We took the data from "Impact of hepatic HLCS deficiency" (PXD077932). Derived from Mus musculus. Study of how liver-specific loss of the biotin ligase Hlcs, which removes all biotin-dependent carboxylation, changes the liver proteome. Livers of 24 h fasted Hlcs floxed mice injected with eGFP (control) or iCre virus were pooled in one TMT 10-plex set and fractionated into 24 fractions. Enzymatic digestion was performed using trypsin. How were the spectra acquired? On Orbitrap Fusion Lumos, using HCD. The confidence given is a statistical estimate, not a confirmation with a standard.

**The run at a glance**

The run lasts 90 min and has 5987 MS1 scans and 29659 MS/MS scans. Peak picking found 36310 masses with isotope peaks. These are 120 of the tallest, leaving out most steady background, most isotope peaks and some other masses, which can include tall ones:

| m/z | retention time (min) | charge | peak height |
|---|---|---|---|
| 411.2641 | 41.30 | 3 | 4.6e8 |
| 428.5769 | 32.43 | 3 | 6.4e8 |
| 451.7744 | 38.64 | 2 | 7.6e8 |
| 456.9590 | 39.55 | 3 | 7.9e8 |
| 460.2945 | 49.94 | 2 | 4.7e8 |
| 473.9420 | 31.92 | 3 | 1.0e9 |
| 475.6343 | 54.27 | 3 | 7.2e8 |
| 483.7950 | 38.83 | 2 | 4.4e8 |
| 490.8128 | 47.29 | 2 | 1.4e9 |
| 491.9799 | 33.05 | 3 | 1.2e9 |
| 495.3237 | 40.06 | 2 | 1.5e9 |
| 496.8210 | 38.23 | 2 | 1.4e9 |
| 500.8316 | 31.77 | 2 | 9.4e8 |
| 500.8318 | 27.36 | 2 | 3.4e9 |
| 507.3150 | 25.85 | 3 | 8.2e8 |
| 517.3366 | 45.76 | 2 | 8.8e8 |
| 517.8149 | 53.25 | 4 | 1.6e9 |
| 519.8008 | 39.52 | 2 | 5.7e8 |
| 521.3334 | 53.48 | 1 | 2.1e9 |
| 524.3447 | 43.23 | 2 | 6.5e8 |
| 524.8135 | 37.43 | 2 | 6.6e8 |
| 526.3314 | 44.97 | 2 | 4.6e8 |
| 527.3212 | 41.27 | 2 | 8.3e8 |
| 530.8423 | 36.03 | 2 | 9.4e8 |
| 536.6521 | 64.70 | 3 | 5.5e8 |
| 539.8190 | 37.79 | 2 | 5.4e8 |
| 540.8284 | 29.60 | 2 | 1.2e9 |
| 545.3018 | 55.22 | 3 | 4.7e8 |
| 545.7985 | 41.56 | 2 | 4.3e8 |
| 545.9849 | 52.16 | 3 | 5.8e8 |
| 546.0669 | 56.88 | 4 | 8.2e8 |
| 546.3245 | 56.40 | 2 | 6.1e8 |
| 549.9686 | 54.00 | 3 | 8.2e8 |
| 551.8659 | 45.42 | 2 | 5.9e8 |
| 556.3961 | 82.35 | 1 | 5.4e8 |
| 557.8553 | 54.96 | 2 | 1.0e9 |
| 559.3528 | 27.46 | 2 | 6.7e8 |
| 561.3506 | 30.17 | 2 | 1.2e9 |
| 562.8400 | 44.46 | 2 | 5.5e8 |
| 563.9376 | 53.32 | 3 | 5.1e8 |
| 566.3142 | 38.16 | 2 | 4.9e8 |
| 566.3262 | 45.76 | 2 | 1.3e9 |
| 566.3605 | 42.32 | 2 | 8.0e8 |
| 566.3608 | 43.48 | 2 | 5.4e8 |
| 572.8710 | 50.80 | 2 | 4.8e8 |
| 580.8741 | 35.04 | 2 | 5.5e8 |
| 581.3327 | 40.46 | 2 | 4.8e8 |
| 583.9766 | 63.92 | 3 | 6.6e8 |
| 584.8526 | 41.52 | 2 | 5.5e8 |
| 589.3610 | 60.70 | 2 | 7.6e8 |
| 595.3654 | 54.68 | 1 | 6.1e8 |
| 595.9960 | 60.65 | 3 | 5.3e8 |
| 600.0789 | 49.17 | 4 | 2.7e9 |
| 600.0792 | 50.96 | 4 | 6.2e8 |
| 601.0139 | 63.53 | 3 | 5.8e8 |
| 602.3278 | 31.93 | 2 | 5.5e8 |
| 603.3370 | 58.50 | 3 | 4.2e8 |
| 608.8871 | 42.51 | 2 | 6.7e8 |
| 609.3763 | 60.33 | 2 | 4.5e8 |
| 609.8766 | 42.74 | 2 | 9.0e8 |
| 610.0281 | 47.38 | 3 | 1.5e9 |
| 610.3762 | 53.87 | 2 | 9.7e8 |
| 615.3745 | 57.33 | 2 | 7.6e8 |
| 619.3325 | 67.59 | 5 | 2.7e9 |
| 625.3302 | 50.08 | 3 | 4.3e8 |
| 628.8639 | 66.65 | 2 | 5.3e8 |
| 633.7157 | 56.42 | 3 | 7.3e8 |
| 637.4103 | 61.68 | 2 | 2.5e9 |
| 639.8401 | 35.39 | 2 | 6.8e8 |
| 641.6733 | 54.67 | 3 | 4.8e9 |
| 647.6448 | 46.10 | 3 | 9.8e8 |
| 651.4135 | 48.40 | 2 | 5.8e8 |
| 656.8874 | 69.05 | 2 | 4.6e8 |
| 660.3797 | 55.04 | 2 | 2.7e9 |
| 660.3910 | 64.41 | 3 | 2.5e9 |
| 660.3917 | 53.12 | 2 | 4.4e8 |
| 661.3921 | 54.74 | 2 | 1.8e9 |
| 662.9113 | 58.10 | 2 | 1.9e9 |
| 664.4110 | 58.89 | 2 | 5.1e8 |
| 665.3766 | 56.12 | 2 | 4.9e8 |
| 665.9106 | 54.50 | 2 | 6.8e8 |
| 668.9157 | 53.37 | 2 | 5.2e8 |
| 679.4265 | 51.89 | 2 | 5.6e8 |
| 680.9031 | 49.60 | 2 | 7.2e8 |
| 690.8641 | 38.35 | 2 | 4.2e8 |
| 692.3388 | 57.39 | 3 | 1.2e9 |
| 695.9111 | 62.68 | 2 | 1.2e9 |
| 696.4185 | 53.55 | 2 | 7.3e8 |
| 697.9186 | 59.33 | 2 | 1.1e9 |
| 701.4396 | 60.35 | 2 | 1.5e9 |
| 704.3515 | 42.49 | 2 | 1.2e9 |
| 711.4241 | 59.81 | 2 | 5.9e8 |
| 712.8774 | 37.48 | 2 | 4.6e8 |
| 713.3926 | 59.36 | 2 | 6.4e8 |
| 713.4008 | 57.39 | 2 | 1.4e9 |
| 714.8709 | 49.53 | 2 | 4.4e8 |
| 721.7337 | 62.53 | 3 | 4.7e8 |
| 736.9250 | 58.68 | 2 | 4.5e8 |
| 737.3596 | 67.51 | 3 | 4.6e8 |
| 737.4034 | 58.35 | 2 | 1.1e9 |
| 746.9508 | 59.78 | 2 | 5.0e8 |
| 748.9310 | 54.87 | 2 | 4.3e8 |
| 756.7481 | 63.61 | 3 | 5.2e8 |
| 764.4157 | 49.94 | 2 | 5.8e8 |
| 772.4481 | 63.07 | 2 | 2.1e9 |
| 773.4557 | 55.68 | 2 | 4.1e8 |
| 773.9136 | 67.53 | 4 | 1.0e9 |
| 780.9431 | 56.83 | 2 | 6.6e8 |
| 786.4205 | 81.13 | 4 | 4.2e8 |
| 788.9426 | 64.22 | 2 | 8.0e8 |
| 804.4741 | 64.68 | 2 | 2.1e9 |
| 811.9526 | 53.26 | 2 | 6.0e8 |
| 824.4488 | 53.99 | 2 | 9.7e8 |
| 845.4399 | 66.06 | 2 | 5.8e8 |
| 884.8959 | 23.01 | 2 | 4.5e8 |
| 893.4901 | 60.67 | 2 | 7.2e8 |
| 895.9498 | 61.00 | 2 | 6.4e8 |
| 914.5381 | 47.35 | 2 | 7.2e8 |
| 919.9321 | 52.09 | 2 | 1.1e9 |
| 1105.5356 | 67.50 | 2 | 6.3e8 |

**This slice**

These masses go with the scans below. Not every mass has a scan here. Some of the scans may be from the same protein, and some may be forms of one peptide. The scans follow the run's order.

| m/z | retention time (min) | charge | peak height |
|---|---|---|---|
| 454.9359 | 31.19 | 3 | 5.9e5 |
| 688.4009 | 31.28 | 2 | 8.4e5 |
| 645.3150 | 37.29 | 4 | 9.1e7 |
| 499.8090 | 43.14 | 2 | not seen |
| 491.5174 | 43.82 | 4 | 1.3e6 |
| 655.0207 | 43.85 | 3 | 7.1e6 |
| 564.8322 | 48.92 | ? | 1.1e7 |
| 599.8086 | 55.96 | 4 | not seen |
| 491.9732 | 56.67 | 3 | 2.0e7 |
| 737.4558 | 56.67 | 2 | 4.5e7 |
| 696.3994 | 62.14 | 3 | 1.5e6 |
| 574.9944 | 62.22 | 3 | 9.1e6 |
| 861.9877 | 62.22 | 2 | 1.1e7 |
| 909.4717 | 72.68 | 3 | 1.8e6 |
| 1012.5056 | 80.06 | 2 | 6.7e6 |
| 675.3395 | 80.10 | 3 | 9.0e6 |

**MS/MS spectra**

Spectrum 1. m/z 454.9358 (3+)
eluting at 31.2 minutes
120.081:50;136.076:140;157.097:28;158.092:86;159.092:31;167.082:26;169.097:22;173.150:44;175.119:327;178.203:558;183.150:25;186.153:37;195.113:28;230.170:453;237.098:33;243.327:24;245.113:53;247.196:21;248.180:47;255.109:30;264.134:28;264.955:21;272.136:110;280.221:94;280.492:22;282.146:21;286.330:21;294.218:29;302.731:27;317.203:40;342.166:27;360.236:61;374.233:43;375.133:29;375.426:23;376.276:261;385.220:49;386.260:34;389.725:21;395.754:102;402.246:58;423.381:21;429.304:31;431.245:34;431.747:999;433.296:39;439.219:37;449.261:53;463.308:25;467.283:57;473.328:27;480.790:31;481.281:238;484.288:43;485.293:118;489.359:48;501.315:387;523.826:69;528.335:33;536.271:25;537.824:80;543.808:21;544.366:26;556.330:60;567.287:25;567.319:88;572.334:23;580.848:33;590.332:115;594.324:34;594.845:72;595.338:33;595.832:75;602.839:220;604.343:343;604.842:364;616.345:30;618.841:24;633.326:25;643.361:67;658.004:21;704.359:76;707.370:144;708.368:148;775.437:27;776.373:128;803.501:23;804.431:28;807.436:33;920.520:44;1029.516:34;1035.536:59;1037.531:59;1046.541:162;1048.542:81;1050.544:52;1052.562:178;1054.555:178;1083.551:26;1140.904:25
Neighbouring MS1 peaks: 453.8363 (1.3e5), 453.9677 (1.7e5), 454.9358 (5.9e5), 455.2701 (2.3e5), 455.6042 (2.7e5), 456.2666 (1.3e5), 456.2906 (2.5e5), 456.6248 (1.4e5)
Proposed peptides: {"(+229.16)-K(+229.16)C(+57.02)DVLNR": "99%"}
Source protein: Isoamyl acetate-hydrolyzing esterase 1 homolog (Iah1, Q9DB29)
Peak assignments:
m/z 431.747: b3++
m/z 230.170: cleaved tag
m/z 501.315: y4
m/z 175.119: y1
m/z 481.281: b4++
m/z 776.373: y6
m/z 272.136: y2-NH3
m/z 158.092: y1-NH3
m/z 537.824: b5++
m/z 594.845: b6++
m/z 402.246: y3
m/z 449.261: parent-NH3+++
m/z 385.220: y3-NH3
m/z 484.288: y4-NH3
m/z 374.233: b2++
m/z 616.345: y5
m/z 294.218: b1++
m/z 375.133: int(C(+57.02)DV)

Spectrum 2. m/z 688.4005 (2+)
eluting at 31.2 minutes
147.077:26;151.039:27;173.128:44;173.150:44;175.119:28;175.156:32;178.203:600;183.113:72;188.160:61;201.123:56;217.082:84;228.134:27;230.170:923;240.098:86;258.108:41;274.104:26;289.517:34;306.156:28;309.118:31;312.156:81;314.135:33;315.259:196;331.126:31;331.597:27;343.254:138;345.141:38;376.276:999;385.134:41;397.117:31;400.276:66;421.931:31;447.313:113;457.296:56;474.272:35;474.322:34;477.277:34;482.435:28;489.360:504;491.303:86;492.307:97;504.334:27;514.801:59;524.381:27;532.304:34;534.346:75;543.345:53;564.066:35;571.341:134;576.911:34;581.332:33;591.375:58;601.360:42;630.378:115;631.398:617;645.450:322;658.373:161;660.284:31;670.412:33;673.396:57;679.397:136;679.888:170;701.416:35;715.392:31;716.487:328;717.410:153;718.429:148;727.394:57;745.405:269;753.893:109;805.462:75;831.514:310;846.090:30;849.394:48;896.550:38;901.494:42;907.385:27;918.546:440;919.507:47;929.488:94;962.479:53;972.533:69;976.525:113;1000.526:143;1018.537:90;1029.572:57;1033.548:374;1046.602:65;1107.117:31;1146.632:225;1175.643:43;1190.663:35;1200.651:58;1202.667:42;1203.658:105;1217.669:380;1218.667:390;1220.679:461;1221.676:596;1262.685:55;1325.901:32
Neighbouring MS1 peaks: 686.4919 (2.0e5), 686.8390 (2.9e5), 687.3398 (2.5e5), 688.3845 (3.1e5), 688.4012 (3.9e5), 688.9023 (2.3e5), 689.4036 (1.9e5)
Proposed peptides: {"(+229.16)-LGGNSSPSAK(+229.16)": "99%"}
Source protein: Large ribosomal subunit protein P2 (Rplp2, P99027)
Peak assignments:
m/z 376.276: y1
m/z 230.170: cleaved tag
m/z 631.398: y4
m/z 1033.548: y9
m/z 745.405: b6
m/z 315.259: a1
m/z 679.888: parent-NH3++
m/z 658.373: b5
m/z 717.410: a6
m/z 718.429: y5
m/z 1000.526: b9
m/z 343.254: b1
m/z 679.397: parent-H2O++
m/z 571.341: b4
m/z 630.378: a5
m/z 447.313: y2
m/z 976.525: y8
m/z 929.488: b8
m/z 805.462: y6
m/z 534.346: y3
m/z 972.533: a9
m/z 400.276: b2
m/z 727.394: b6-H2O
m/z 457.296: b3
m/z 543.345: a4
m/z 919.507: y7
m/z 901.494: y7-H2O

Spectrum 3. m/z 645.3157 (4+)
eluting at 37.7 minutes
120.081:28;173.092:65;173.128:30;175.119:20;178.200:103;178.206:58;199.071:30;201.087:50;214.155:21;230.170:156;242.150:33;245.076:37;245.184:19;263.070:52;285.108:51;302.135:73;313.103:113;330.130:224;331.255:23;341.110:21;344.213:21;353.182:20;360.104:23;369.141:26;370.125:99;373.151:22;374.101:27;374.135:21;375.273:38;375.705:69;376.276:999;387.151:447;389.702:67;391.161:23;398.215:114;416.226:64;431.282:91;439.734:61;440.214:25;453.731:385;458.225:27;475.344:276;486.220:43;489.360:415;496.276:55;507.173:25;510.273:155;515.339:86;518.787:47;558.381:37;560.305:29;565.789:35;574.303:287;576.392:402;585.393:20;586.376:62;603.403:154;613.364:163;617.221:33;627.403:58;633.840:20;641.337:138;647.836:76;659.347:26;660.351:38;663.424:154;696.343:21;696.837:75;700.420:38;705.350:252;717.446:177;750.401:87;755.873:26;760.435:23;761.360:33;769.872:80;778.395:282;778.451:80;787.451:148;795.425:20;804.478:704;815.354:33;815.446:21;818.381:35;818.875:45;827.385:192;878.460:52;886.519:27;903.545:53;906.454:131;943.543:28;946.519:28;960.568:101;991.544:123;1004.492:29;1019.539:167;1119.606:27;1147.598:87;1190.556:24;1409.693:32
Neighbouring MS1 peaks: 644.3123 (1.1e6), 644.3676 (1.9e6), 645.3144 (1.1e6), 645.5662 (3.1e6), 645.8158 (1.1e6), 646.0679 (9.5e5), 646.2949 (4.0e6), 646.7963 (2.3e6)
Proposed peptides: {"ASTRPQHQIQFDEDM(+15.99)DSSLK(+229.16)": "99%"}
Source protein: Small ribosomal subunit protein mS31 (Mrps31, Q61733)
Peak assignments:
m/z 376.276: y1
m/z 489.360: y2
m/z 576.392: y3
m/z 453.731: b8++
m/z 574.303: b10++
m/z 778.395: b7
m/z 705.350: b12++
m/z 827.385: b14++
m/z 1019.539: b9
m/z 230.170: cleaved tag
m/z 510.273: b9++
m/z 663.424: y4
m/z 641.337: b6
m/z 906.454: b8
m/z 991.544: a9
m/z 398.215: b4-H2O
m/z 750.401: a7
m/z 1147.598: b10
m/z 778.451: y5
m/z 769.872: b13++
m/z 647.836: b11++
m/z 696.837: b12-NH3++
m/z 389.702: b7++
m/z 416.226: b4
m/z 878.460: a8
m/z 263.070: int(DM(+15.99))
m/z 818.875: b14-NH3++
m/z 558.381: y3-H2O
m/z 245.076: int(DE)
m/z 565.789: b10-NH3++
m/z 818.381: b14-H2O++
m/z 242.150: int(QI)
m/z 1409.693: b12
m/z 120.081: imm. F
m/z 1119.606: a10
m/z 507.173: int(FDED)
m/z 360.104: int(DED)
m/z 391.161: int(QFD)
m/z 760.435: y5-H2O
m/z 214.155: int(QI-CO)
m/z 696.343: b12-H2O++
m/z 245.184: y2++

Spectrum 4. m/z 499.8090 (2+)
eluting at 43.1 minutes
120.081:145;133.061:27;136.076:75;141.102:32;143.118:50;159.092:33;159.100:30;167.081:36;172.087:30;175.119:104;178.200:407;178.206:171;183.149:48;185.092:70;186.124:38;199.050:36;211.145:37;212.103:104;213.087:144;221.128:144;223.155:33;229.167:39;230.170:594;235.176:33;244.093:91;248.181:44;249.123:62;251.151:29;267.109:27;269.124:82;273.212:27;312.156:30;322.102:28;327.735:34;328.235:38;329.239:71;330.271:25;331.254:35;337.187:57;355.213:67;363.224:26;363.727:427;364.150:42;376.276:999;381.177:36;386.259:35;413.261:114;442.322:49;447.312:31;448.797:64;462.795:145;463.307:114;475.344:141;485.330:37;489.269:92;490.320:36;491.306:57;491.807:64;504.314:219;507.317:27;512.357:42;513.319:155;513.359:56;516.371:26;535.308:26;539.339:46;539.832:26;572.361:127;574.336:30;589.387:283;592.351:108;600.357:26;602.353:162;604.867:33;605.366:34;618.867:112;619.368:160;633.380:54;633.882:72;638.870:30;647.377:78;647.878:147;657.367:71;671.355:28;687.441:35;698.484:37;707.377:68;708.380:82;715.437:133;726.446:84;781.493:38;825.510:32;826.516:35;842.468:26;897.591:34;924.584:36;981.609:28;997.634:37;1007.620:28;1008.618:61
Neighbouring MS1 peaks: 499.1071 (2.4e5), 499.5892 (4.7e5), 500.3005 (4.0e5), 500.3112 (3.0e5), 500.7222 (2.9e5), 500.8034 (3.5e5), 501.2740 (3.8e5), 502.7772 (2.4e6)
Proposed peptides: unknown

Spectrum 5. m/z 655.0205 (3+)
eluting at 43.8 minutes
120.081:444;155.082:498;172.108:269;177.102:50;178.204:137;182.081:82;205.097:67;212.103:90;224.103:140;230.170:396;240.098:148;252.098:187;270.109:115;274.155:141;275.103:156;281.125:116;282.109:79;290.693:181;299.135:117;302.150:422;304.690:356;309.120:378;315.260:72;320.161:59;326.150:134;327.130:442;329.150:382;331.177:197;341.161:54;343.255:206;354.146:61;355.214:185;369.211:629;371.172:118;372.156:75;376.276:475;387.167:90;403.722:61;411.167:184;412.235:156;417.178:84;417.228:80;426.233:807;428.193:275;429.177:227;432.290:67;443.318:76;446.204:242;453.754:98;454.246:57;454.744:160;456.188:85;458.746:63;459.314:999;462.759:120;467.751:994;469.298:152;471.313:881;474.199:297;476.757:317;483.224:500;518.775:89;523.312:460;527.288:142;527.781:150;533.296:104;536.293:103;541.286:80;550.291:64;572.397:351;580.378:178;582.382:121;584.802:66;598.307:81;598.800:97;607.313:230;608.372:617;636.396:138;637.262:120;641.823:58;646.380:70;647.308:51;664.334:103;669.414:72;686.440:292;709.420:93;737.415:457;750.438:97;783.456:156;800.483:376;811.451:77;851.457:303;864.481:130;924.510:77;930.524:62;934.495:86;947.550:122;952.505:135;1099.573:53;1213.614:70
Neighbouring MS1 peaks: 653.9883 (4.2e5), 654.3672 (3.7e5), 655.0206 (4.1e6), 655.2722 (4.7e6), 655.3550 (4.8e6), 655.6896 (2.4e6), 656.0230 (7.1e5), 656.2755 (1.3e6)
Proposed peptides: {"(+229.16)-LQHENTFNNIM(+15.99)K(+229.16)": "99%"}
Source protein: Acetyl-coenzyme A thioesterase (Acot12, Q9DBK0)
Peak assignments:
m/z 459.314: y2-CH4SO
m/z 467.751: b6-H2O++
m/z 471.313: b2
m/z 426.233: b5++
m/z 369.211: b4++
m/z 608.372: b3
m/z 376.276: y1
m/z 523.312: y2
m/z 737.415: b4
m/z 120.081: imm. F
m/z 230.170: cleaved tag
m/z 800.483: y5-CH4SO
m/z 304.690: b3++
m/z 572.397: y3-CH4SO
m/z 476.757: b6++
m/z 851.457: b5
m/z 686.440: y4-CH4SO
m/z 607.313: b8++
m/z 343.255: b1
m/z 580.378: a3
m/z 636.396: y3
m/z 952.505: b6
m/z 864.481: y5
m/z 947.550: y6-CH4SO
m/z 664.334: b9++
m/z 750.438: y4
m/z 598.800: b8-NH3++
m/z 709.420: a4
m/z 934.495: b6-H2O
m/z 598.307: b8-H2O++
m/z 541.286: b7-H2O++
m/z 417.228: b5-H2O++
m/z 924.510: a6
m/z 443.318: a2
m/z 315.260: a1
m/z 1213.614: b8
m/z 550.291: b7++
m/z 1099.573: b7

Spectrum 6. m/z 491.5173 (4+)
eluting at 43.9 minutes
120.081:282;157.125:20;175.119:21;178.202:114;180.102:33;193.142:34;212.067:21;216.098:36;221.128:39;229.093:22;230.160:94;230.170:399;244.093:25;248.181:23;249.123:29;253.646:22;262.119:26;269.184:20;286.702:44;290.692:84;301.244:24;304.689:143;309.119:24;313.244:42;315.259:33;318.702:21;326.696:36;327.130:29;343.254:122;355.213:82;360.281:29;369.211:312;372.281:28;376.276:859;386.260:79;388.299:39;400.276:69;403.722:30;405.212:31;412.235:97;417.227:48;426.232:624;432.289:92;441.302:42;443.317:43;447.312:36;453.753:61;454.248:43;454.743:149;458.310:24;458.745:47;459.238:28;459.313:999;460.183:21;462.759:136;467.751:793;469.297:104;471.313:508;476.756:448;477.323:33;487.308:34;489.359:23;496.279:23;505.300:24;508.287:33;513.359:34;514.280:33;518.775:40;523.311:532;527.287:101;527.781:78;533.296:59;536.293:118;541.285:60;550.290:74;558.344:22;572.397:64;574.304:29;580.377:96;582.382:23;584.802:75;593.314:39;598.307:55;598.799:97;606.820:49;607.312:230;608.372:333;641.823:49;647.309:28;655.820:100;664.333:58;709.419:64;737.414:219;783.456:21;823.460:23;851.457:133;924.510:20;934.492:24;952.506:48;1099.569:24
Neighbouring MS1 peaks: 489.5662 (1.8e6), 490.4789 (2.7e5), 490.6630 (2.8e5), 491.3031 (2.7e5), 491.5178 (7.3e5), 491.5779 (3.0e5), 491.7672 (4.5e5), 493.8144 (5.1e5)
Same neutral mass as scan 5, at another charge and at about the same time. The peaks in common include scan 5's b6, b6++, b7, b7++, b8++, b9++, y1 and y2.
Proposed peptides: {"(+229.16)-LQHENTFNNIM(+15.99)K(+229.16)": "99%"}
Source protein: Acetyl-coenzyme A thioesterase (Acot12, Q9DBK0)
Peak assignments:
m/z 459.313: y2-CH4SO
m/z 376.276: y1
m/z 467.751: b6-H2O++
m/z 426.232: b5++
m/z 523.311: y2
m/z 471.313: b2
m/z 476.756: b6++
m/z 230.170: cleaved tag
m/z 608.372: b3
m/z 369.211: b4++
m/z 120.081: imm. F
m/z 607.312: b8++
m/z 737.414: b4
m/z 304.689: b3++
m/z 851.457: b5
m/z 343.254: b1
m/z 655.820: b9-NH3++
m/z 598.799: b8-NH3++
m/z 580.377: a3
m/z 550.290: b7++
m/z 572.397: y3-CH4SO
m/z 709.419: a4
m/z 541.285: b7-H2O++
m/z 664.333: b9++
m/z 598.307: b8-H2O++
m/z 952.506: b6
m/z 417.227: b5-H2O++
m/z 286.702: y3-CH4SO++
m/z 443.317: a2
m/z 221.128: int(TF-CO)
m/z 216.098: int(NT)
m/z 315.259: a1
m/z 249.123: int(TF)
m/z 262.119: int(FN)
m/z 244.093: int(EN)
m/z 505.300: y2-H2O
m/z 1099.569: b7
m/z 934.492: b6-H2O
m/z 823.460: a5
m/z 229.093: int(NN)
m/z 253.646: y2-NH3++
m/z 318.702: y3++
m/z 924.510: a6

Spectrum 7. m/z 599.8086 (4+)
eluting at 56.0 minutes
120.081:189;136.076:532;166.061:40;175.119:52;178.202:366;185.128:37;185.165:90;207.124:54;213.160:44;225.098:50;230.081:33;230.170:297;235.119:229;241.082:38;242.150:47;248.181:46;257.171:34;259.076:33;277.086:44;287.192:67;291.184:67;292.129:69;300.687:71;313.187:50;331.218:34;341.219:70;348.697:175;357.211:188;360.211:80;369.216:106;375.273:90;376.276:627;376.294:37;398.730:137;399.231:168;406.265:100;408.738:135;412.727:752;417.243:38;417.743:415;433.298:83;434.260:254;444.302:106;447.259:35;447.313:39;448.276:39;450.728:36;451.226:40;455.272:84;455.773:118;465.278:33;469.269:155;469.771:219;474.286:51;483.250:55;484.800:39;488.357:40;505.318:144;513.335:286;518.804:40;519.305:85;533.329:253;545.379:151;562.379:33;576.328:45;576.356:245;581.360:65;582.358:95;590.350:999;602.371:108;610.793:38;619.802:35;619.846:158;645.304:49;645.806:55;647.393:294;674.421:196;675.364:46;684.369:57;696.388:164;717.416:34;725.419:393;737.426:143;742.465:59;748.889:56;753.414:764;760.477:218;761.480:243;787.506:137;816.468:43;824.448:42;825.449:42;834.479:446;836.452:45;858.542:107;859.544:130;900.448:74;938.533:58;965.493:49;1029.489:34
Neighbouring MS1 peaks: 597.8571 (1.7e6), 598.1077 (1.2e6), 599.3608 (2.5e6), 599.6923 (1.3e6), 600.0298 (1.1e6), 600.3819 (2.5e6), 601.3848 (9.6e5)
Proposed peptides: {"(+229.16)-GFVGYM(+15.99)EESGFLPHSHK(+229.16)": "99%"}
Source protein: Transmembrane 9 superfamily member 1 (Tm9sf1, Q9DBU0)
Peak assignments:
m/z 590.350: b4
m/z 753.414: b5
m/z 376.276: y1
m/z 136.076: imm. Y
m/z 834.479: y5
m/z 417.743: y5++
m/z 725.419: a5
m/z 230.170: cleaved tag
m/z 513.335: y2
m/z 434.260: b2
m/z 533.329: b3
m/z 235.119: int(PH)
m/z 120.081: imm. F
m/z 619.846: y9++
m/z 737.426: y4
m/z 408.738: y5-H2O++
m/z 369.216: y4++
m/z 406.265: a2
m/z 582.358: y3-H2O
m/z 360.211: y4-H2O++
m/z 900.448: b6
m/z 300.687: y3++
m/z 292.129: int(SGF)
m/z 287.192: b1
m/z 684.369: y10++
m/z 748.889: y11++
m/z 207.124: int(PH-CO)
m/z 474.286: y6++
m/z 225.098: int(HS)
m/z 965.493: b7-CH4SO
m/z 675.364: y10-H2O++
m/z 836.452: b6-CH4SO
m/z 576.328: y8++
m/z 277.086: int(M(+15.99)E)
m/z 816.468: y5-H2O
m/z 1029.489: b7
m/z 257.171: y2++
m/z 259.076: int(M(+15.99)E-H2O)
m/z 465.278: y6-H2O++
Another precursor seems to contribute: (+229.16)-TLHDQLVLAAEK(+229.16), charge 3, m/z 599.36; its peaks: b2 444.302, y2 505.318, y3 576.356, b3 581.360, y4 647.393, b4 696.388, y5 760.477, b5 824.448, y6 859.544

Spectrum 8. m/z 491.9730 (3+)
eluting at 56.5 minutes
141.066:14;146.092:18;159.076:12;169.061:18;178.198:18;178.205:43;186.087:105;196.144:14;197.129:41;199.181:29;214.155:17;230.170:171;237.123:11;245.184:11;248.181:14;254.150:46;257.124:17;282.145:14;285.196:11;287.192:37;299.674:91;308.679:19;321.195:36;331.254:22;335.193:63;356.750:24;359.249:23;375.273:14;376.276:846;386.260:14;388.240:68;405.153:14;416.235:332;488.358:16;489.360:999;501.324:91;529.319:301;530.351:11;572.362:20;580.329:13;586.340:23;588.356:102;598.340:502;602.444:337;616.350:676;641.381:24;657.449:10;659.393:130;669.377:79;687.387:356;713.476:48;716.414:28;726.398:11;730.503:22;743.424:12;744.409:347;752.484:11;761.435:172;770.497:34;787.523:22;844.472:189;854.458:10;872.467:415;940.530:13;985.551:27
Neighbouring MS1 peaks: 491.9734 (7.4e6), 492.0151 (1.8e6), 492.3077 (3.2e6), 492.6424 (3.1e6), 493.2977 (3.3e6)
Proposed peptides: {"(+229.16)-GELSAGQLLK(+229.16)": "99%"}
Source protein: Acetyl-coenzyme A thioesterase (Acot12, Q9DBK0)
Peak assignments:
m/z 489.360: y2
m/z 376.276: y1
m/z 616.350: b4
m/z 598.340: b4-H2O
m/z 872.467: b7
m/z 687.387: b5
m/z 744.409: b6
m/z 602.444: y3
m/z 416.235: b2
m/z 529.319: b3
m/z 844.472: a7
m/z 230.170: cleaved tag
m/z 659.393: a5
m/z 186.087: int(GQ)
m/z 588.356: a4
m/z 501.324: a3
m/z 669.377: b5-H2O
m/z 388.240: a2
m/z 713.476: y4-NH3
m/z 287.192: b1
m/z 770.497: y5-NH3
m/z 716.414: a6
m/z 985.551: b8
m/z 359.249: y1-NH3
m/z 787.523: y5
m/z 730.503: y4
m/z 257.124: int(AGQ)
m/z 141.066: int(SA-H2O)
m/z 159.076: int(SA)
m/z 245.184: y2++
m/z 726.398: b6-H2O
m/z 854.458: b7-H2O

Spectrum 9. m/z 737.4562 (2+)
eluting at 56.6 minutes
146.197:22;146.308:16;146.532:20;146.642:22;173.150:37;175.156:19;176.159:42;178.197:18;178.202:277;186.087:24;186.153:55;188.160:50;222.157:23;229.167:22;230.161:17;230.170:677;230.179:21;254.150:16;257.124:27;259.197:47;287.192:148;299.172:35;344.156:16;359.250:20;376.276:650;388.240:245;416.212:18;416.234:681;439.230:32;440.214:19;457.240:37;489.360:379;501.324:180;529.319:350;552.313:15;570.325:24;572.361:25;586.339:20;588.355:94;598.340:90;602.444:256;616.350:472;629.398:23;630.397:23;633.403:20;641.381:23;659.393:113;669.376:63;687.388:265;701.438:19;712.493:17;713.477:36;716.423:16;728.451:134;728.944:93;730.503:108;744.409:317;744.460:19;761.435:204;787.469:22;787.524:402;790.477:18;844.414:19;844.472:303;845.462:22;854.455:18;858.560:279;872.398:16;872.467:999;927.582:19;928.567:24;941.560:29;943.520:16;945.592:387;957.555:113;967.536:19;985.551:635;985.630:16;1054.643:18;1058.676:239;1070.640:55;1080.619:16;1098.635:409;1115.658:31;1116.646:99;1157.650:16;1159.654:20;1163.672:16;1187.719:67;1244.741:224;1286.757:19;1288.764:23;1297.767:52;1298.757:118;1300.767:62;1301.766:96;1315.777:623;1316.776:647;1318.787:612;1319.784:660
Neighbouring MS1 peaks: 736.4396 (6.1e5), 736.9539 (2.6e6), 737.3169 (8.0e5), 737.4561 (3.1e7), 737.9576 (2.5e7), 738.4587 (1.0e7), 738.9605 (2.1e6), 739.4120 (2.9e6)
The same neutral mass as scan 8, in a different charge state and at about the same time. The peaks in common include scan 8's b6, b7, b8, y1, y2, y3, y4 and y5.
Proposed peptides: {"(+229.16)-GELSAGQLLK(+229.16)": "99%"}
Source protein: Acetyl-coenzyme A thioesterase (Acot12, Q9DBK0)
Peak assignments:
m/z 872.467: b7
m/z 416.234: b2
m/z 230.170: cleaved tag
m/z 376.276: y1
m/z 985.551: b8
m/z 616.350: b4
m/z 1098.635: b9
m/z 787.524: y5
m/z 945.592: y7
m/z 489.360: y2
m/z 529.319: b3
m/z 744.409: b6
m/z 844.472: a7
m/z 858.560: y6
m/z 687.388: b5
m/z 602.444: y3
m/z 388.240: a2
m/z 1058.676: y8
m/z 501.324: a3
m/z 287.192: b1
m/z 728.451: parent-H2O++
m/z 957.555: a8
m/z 659.393: a5
m/z 730.503: y4
m/z 588.355: a4
m/z 728.944: parent-NH3++
m/z 598.340: b4-H2O
m/z 1187.719: y9
m/z 669.376: b5-H2O
m/z 1070.640: a9
m/z 259.197: a1
m/z 713.477: y4-NH3
m/z 299.172: int(GQL)
m/z 257.124: int(AGQ)
m/z 186.087: int(GQ)
m/z 928.567: y7-NH3
m/z 359.250: y1-NH3
m/z 927.582: y7-H2O
m/z 967.536: b8-H2O
m/z 854.455: b7-H2O
m/z 712.493: y4-H2O
m/z 344.156: int(SAGQ)
m/z 1080.619: b9-H2O

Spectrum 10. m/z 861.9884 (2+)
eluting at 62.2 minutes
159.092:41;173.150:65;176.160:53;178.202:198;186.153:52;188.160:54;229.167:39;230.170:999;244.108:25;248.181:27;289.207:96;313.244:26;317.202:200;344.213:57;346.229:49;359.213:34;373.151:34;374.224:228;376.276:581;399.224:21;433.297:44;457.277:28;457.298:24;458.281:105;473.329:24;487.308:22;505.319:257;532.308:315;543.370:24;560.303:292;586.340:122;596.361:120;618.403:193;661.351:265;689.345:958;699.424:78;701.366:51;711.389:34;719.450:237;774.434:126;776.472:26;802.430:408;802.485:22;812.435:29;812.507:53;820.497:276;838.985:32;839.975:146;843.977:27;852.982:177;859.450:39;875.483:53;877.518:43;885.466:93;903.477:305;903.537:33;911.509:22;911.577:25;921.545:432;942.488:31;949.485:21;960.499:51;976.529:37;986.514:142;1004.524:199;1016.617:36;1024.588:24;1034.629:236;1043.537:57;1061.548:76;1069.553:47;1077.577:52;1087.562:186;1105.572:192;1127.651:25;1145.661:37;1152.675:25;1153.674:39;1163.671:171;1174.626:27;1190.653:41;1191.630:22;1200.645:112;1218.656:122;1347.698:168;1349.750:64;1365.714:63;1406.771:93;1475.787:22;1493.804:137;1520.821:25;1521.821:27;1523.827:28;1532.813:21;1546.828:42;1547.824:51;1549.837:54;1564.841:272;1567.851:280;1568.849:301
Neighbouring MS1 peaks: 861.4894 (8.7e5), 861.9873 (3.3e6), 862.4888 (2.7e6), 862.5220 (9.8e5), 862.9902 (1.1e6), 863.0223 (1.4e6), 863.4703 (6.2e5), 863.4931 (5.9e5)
Proposed peptides: {"(+229.16)-SGWEITTTLEK(+229.16)": "99%"}
Source protein: Acetyl-coenzyme A thioesterase (Acot12, Q9DBK0)
Peak assignments:
m/z 230.170: cleaved tag
m/z 689.345: b4
m/z 376.276: y1
m/z 921.545: y6
m/z 802.430: b5
m/z 532.308: a3
m/z 903.477: b6
m/z 560.303: b3
m/z 820.497: y5
m/z 661.351: a4
m/z 505.319: y2
m/z 719.450: y4
m/z 1034.629: y7
m/z 374.224: b2
m/z 317.202: b1
m/z 1004.524: b7
m/z 618.403: y3
m/z 1105.572: b8
m/z 1087.562: b8-H2O
m/z 852.982: parent-H2O++
m/z 1163.671: y8
m/z 1347.698: b10
m/z 986.514: b7-H2O
m/z 774.434: a5
m/z 1218.656: b9
m/z 1200.645: b9-H2O
m/z 289.207: a1
m/z 1406.771: y10
m/z 885.466: b6-H2O
m/z 1349.750: y9
m/z 875.483: a6
m/z 1077.577: a8
m/z 346.229: a2
m/z 159.092: imm. W
m/z 1145.661: y8-H2O
m/z 976.529: a7
m/z 1016.617: y7-H2O
m/z 373.151: int(GWE)
m/z 903.537: y6-H2O
m/z 244.108: int(GW)
m/z 487.308: y2-H2O
m/z 802.485: y5-H2O

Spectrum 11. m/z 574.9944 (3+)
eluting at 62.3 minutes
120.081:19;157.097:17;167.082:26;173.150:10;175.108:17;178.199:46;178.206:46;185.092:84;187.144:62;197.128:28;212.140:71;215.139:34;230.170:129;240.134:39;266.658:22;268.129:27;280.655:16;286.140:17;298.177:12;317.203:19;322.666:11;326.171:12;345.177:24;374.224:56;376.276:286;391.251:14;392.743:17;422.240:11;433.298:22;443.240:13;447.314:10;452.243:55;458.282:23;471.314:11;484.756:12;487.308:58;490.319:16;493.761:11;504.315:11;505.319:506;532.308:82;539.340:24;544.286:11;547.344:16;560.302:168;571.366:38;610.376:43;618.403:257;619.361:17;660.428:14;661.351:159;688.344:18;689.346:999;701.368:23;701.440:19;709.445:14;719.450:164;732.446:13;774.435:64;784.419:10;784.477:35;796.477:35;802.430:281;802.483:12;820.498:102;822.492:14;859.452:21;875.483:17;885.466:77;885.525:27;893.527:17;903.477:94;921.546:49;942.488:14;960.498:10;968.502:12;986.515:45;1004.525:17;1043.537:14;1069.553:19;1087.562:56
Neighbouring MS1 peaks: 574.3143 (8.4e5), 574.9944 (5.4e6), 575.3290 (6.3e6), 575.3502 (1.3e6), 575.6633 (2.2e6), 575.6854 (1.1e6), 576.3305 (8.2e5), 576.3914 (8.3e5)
Same neutral mass as scan 10, at another charge and at about the same time. Shared peaks include that scan's b6, b7, y1, y2, y3, y4, y5 and y6.
Proposed peptides: {"(+229.16)-SGWEITTTLEK(+229.16)": "99%"}
Source protein: Acetyl-coenzyme A thioesterase (Acot12, Q9DBK0)
Peak assignments:
m/z 689.346: b4
m/z 505.319: y2
m/z 376.276: y1
m/z 802.430: b5
m/z 618.403: y3
m/z 560.302: b3
m/z 719.450: y4
m/z 661.351: a4
m/z 230.170: cleaved tag
m/z 820.498: y5
m/z 903.477: b6
m/z 532.308: a3
m/z 885.466: b6-H2O
m/z 774.435: a5
m/z 187.144: int(IT-CO)
m/z 487.308: y2-H2O
m/z 374.224: b2
m/z 1087.562: b8-H2O
m/z 921.546: y6
m/z 986.515: b7-H2O
m/z 215.139: int(IT)
m/z 197.128: int(IT-H2O)
m/z 317.203: b1
m/z 701.440: y4-H2O
m/z 1004.525: b7
m/z 875.483: a6
m/z 802.483: y5-H2O
m/z 784.419: b5-H2O

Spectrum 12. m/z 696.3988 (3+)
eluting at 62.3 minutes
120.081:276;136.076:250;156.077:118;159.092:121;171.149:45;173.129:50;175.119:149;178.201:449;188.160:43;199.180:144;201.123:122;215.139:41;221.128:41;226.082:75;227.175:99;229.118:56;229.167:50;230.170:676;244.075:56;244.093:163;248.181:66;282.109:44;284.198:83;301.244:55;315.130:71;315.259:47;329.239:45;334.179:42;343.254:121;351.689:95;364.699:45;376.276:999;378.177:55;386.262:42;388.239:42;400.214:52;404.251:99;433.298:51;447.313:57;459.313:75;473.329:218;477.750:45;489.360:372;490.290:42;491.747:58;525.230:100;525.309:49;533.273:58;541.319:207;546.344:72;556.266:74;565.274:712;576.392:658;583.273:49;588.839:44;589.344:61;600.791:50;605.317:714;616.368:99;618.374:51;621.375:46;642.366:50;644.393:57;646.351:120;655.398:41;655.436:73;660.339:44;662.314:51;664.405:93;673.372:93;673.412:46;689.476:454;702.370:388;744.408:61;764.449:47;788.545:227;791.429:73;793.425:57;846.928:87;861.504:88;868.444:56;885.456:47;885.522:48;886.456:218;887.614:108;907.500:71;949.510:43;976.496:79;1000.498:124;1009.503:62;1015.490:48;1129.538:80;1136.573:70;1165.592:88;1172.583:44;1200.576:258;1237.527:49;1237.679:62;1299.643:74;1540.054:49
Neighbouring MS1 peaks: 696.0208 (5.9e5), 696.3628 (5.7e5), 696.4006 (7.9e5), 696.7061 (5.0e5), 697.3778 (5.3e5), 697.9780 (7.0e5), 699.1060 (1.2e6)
Proposed peptides: {"(+229.16)-LM(+15.99)DPPSNEAVVLSIK(+229.16)": "99%"}
Source protein: ATP-dependent DNA/RNA helicase DHX36 (Dhx36, Q8VHK9)
Peak assignments:
m/z 376.276: y1
m/z 605.317: b3
m/z 230.170: cleaved tag
m/z 576.392: y3
m/z 689.476: y4
m/z 702.370: b4
m/z 489.360: y2
m/z 1200.576: b9
m/z 788.545: y5
m/z 886.456: b6
m/z 541.319: b3-CH4SO
m/z 1000.498: b7
m/z 343.254: b1
m/z 887.614: y6
m/z 525.230: int(PPSNE)
m/z 1129.538: b8
m/z 1299.643: b10
m/z 315.130: int(NEA)
m/z 1136.573: b9-CH4SO
m/z 868.444: b6-H2O
m/z 315.259: a1
m/z 1172.583: a9
m/z 490.290: b2
m/z 386.262: y5-NH3++

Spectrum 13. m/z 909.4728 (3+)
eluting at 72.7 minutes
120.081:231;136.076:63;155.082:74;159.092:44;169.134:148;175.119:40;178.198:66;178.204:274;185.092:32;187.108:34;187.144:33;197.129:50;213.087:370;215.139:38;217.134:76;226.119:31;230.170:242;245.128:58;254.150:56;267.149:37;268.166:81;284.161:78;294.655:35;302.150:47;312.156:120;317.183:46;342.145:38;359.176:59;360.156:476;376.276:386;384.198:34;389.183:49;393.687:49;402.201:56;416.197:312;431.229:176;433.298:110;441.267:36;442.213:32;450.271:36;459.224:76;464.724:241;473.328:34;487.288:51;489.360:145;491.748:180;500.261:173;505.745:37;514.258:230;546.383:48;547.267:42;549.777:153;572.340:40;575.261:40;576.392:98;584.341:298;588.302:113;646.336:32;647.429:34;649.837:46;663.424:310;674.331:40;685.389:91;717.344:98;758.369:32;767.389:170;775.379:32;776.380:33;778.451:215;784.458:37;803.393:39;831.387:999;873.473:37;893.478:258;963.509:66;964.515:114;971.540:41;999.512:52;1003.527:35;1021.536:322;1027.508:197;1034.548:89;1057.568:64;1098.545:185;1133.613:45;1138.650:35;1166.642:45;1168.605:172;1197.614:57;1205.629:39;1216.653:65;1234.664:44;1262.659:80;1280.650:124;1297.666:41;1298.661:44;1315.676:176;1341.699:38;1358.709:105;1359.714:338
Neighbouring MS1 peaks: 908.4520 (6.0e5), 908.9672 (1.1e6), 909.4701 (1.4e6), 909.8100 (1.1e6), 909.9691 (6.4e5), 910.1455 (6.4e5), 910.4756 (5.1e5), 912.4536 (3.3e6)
Proposed peptides: {"(+229.16)-GPGM(+15.99)ENPVAVTIFFGAN(+0.98)DSSLK(+229.16)": "95%"}
Source protein: Isoamyl acetate-hydrolyzing esterase 1 homolog (Iah1, Q9DB29)
Peak assignments:
m/z 831.387: b6
m/z 376.276: y1
m/z 1021.536: y8
m/z 663.424: y4
m/z 893.478: y6
m/z 230.170: cleaved tag
m/z 120.081: imm. F
m/z 778.451: y5
m/z 1027.508: b8
m/z 1098.545: b9
m/z 1315.676: y10
m/z 1168.605: y9
m/z 767.389: b6-CH4SO
m/z 489.360: y2
m/z 1280.650: b11-H2O
m/z 964.515: y7
m/z 588.302: b4
m/z 576.392: y3
m/z 717.344: b5
m/z 1034.548: b9-CH4SO
m/z 268.166: int(PVA)
m/z 963.509: b8-CH4SO
m/z 1197.614: b10
m/z 999.512: a8
m/z 1133.613: b10-CH4SO
m/z 1298.661: b11
m/z 1234.664: b11-CH4SO
m/z 1297.666: y10-H2O
m/z 803.393: a6
m/z 441.267: b3
m/z 1003.527: y8-H2O

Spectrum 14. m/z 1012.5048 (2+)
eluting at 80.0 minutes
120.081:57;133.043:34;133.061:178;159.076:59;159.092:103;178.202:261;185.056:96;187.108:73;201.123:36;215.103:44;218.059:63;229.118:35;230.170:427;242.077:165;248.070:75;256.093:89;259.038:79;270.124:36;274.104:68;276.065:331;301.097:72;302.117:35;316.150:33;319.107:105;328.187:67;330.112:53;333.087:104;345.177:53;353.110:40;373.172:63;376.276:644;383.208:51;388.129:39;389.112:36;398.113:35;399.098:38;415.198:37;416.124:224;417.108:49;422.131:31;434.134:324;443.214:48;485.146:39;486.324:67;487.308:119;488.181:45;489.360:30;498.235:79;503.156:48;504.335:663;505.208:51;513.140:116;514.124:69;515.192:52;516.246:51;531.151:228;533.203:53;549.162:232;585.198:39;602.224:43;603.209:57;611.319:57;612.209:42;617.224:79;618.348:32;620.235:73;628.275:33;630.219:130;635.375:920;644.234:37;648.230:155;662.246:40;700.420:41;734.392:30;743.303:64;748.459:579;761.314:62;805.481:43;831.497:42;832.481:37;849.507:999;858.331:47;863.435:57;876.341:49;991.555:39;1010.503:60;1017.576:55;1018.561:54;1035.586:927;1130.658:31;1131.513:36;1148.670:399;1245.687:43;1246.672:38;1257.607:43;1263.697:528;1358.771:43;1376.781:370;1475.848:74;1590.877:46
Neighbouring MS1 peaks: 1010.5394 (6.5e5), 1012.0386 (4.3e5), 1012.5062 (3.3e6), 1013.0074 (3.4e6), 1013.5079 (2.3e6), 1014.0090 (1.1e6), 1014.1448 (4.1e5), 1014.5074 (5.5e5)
Proposed peptides: {"DC(+57.02)GTDVLDLWTLMQK(+229.16)": "99%"}
Source protein: Isoamyl acetate-hydrolyzing esterase 1 homolog (Iah1, Q9DB29)
Peak assignments:
m/z 849.507: y5
m/z 1035.586: y6
m/z 635.375: y3
m/z 504.335: y2
m/z 376.276: y1
m/z 748.459: y4
m/z 1263.697: y8
m/z 230.170: cleaved tag
m/z 1148.670: y7
m/z 1376.781: y9
m/z 276.065: b2
m/z 434.134: b4
m/z 549.162: b5
m/z 531.151: b5-H2O
m/z 416.124: b4-H2O
m/z 648.230: b6
m/z 630.219: b6-H2O
m/z 487.308: y2-NH3
m/z 319.107: int(C(+57.02)GT)
m/z 333.087: b3
m/z 159.092: imm. W
m/z 256.093: int(GTD-H2O)
m/z 248.070: a2
m/z 1475.848: y10
m/z 187.108: int(DV-CO)
m/z 620.235: a6
m/z 301.097: int(C(+57.02)GT-H2O)
m/z 274.104: int(GTD)
m/z 328.187: int(DVL)
m/z 486.324: y2-H2O
m/z 743.303: b7-H2O
m/z 373.172: int(GTDV)
m/z 218.059: int(C(+57.02)G)
m/z 761.314: b7
m/z 159.076: int(GT)
m/z 1017.576: y6-H2O
m/z 1018.561: y6-NH3
m/z 516.246: int(DLWT)
m/z 876.341: b8
m/z 443.214: int(DVLD)
m/z 858.331: b8-H2O
m/z 1590.877: y11
m/z 215.103: int(DV)
m/z 1358.771: y9-H2O
m/z 1245.687: y8-H2O
m/z 831.497: y5-H2O
m/z 1246.672: y8-NH3
m/z 832.481: y5-NH3
m/z 415.198: int(DLW)
m/z 201.123: int(LD-CO)
m/z 229.118: int(LD)
m/z 133.043: imm. C(cam)
m/z 316.150: int(TDV)
m/z 618.348: y3-NH3
m/z 1130.658: y7-H2O

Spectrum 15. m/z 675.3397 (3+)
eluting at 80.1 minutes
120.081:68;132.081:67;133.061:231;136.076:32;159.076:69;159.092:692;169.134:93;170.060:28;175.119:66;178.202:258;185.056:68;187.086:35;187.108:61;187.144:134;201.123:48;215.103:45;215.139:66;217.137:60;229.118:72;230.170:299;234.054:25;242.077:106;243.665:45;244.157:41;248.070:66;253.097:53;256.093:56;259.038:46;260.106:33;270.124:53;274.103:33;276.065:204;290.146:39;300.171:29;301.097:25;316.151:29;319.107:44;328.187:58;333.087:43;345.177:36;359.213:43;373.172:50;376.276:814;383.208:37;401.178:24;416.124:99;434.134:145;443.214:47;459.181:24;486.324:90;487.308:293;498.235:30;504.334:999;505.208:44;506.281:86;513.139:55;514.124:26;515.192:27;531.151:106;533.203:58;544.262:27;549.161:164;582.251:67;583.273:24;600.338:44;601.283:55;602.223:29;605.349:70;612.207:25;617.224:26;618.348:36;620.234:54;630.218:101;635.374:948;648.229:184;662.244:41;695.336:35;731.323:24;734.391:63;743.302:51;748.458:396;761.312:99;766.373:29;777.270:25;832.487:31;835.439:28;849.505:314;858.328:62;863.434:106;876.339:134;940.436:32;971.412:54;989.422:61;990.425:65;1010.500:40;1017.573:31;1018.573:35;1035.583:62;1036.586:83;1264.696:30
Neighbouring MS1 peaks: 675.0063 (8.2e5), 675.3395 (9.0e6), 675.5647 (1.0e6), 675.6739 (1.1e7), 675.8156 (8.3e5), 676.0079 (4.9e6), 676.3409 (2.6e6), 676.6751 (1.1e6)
The same neutral mass as scan 14, at another charge and at about the same time. Shared peaks include scan 14's b7, b8, y1, y2, y3, y4, y5 and y6.
Proposed peptides: {"DC(+57.02)GTDVLDLWTLMQK(+229.16)": "99%"}
Source protein: Isoamyl acetate-hydrolyzing esterase 1 homolog (Iah1, Q9DB29)
Peak assignments:
m/z 504.334: y2
m/z 635.374: y3
m/z 376.276: y1
m/z 159.092: imm. W
m/z 748.458: y4
m/z 849.505: y5
m/z 230.170: cleaved tag
m/z 487.308: y2-NH3
m/z 276.065: b2
m/z 648.229: b6
m/z 549.161: b5
m/z 434.134: b4
m/z 187.144: int(TL-CO)
m/z 876.339: b8
m/z 531.151: b5-H2O
m/z 630.218: b6-H2O
m/z 761.312: b7
m/z 416.124: b4-H2O
m/z 486.324: y2-H2O
m/z 229.118: int(LD)
m/z 159.076: int(GT)
m/z 215.139: int(TL)
m/z 248.070: a2
m/z 990.425: b9 M+1
m/z 1035.583: y6
m/z 858.328: b8-H2O
m/z 989.422: b9
m/z 187.108: int(DV-CO)
m/z 328.187: int(DVL)
m/z 256.093: int(GTD-H2O)
m/z 620.234: a6
m/z 971.412: b9-H2O
m/z 743.302: b7-H2O
m/z 373.172: int(GTDV)
m/z 201.123: int(LD-CO)
m/z 443.214: int(DVLD)
m/z 215.103: int(DV)
m/z 319.107: int(C(+57.02)GT)
m/z 333.087: b3
m/z 244.157: y2-NH3++
m/z 618.348: y3-NH3
m/z 1018.573: y6-H2O M+1
m/z 274.103: int(GTD)
m/z 260.106: int(MQ)
m/z 832.487: y5-NH3
m/z 1017.573: y6-H2O
m/z 316.151: int(TDV)
m/z 300.171: int(LW)
m/z 301.097: int(C(+57.02)GT-H2O)

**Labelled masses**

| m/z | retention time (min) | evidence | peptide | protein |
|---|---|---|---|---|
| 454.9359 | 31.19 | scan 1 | (+229.16)-K(+229.16)C(+57.02)DVLNR | Iah1 |
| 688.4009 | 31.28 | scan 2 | (+229.16)-LGGNSSPSAK(+229.16) | Rplp2 |
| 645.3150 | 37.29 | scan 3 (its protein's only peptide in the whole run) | ASTRPQHQIQFDEDM(+15.99)DSSLK(+229.16) | Mrps31 (rests on one peptide) |
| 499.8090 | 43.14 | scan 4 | unknown | - |
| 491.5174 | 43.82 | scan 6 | (+229.16)-LQHENTFNNIM(+15.99)K(+229.16) | Acot12 |
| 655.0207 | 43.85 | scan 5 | (+229.16)-LQHENTFNNIM(+15.99)K(+229.16) | Acot12 |
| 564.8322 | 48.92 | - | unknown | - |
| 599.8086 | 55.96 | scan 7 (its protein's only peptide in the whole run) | (+229.16)-GFVGYM(+15.99)EESGFLPHSHK(+229.16) | Tm9sf1 (rests on one peptide) |
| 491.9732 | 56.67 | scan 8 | (+229.16)-GELSAGQLLK(+229.16) | Acot12 |
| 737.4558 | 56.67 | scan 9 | (+229.16)-GELSAGQLLK(+229.16) | Acot12 |
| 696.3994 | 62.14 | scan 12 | (+229.16)-LM(+15.99)DPPSNEAVVLSIK(+229.16) | Dhx36 |
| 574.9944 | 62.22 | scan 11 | (+229.16)-SGWEITTTLEK(+229.16) | Acot12 |
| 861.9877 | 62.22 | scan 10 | (+229.16)-SGWEITTTLEK(+229.16) | Acot12 |
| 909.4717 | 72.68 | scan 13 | (+229.16)-GPGM(+15.99)ENPVAVTIFFGAN(+0.98)DSSLK(+229.16) | Iah1 |
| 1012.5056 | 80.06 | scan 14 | DC(+57.02)GTDVLDLWTLMQK(+229.16) | Iah1 |
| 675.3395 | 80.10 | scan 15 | DC(+57.02)GTDVLDLWTLMQK(+229.16) | Iah1 |

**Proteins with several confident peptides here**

- Scans 1, 13, 14 and 15: 3 peptides of Isoamyl acetate-hydrolyzing esterase 1 homolog (Iah1, Q9DB29). These scans cover residues 46-52, 73-94 and 172-186 of its 249 residues.
- Scans 5, 6, 8, 9, 10 and 11: 3 peptides of Acetyl-coenzyme A thioesterase (Acot12, Q9DBK0). These scans cover residues 25-34, 149-160 and 367-377 of its 556 residues.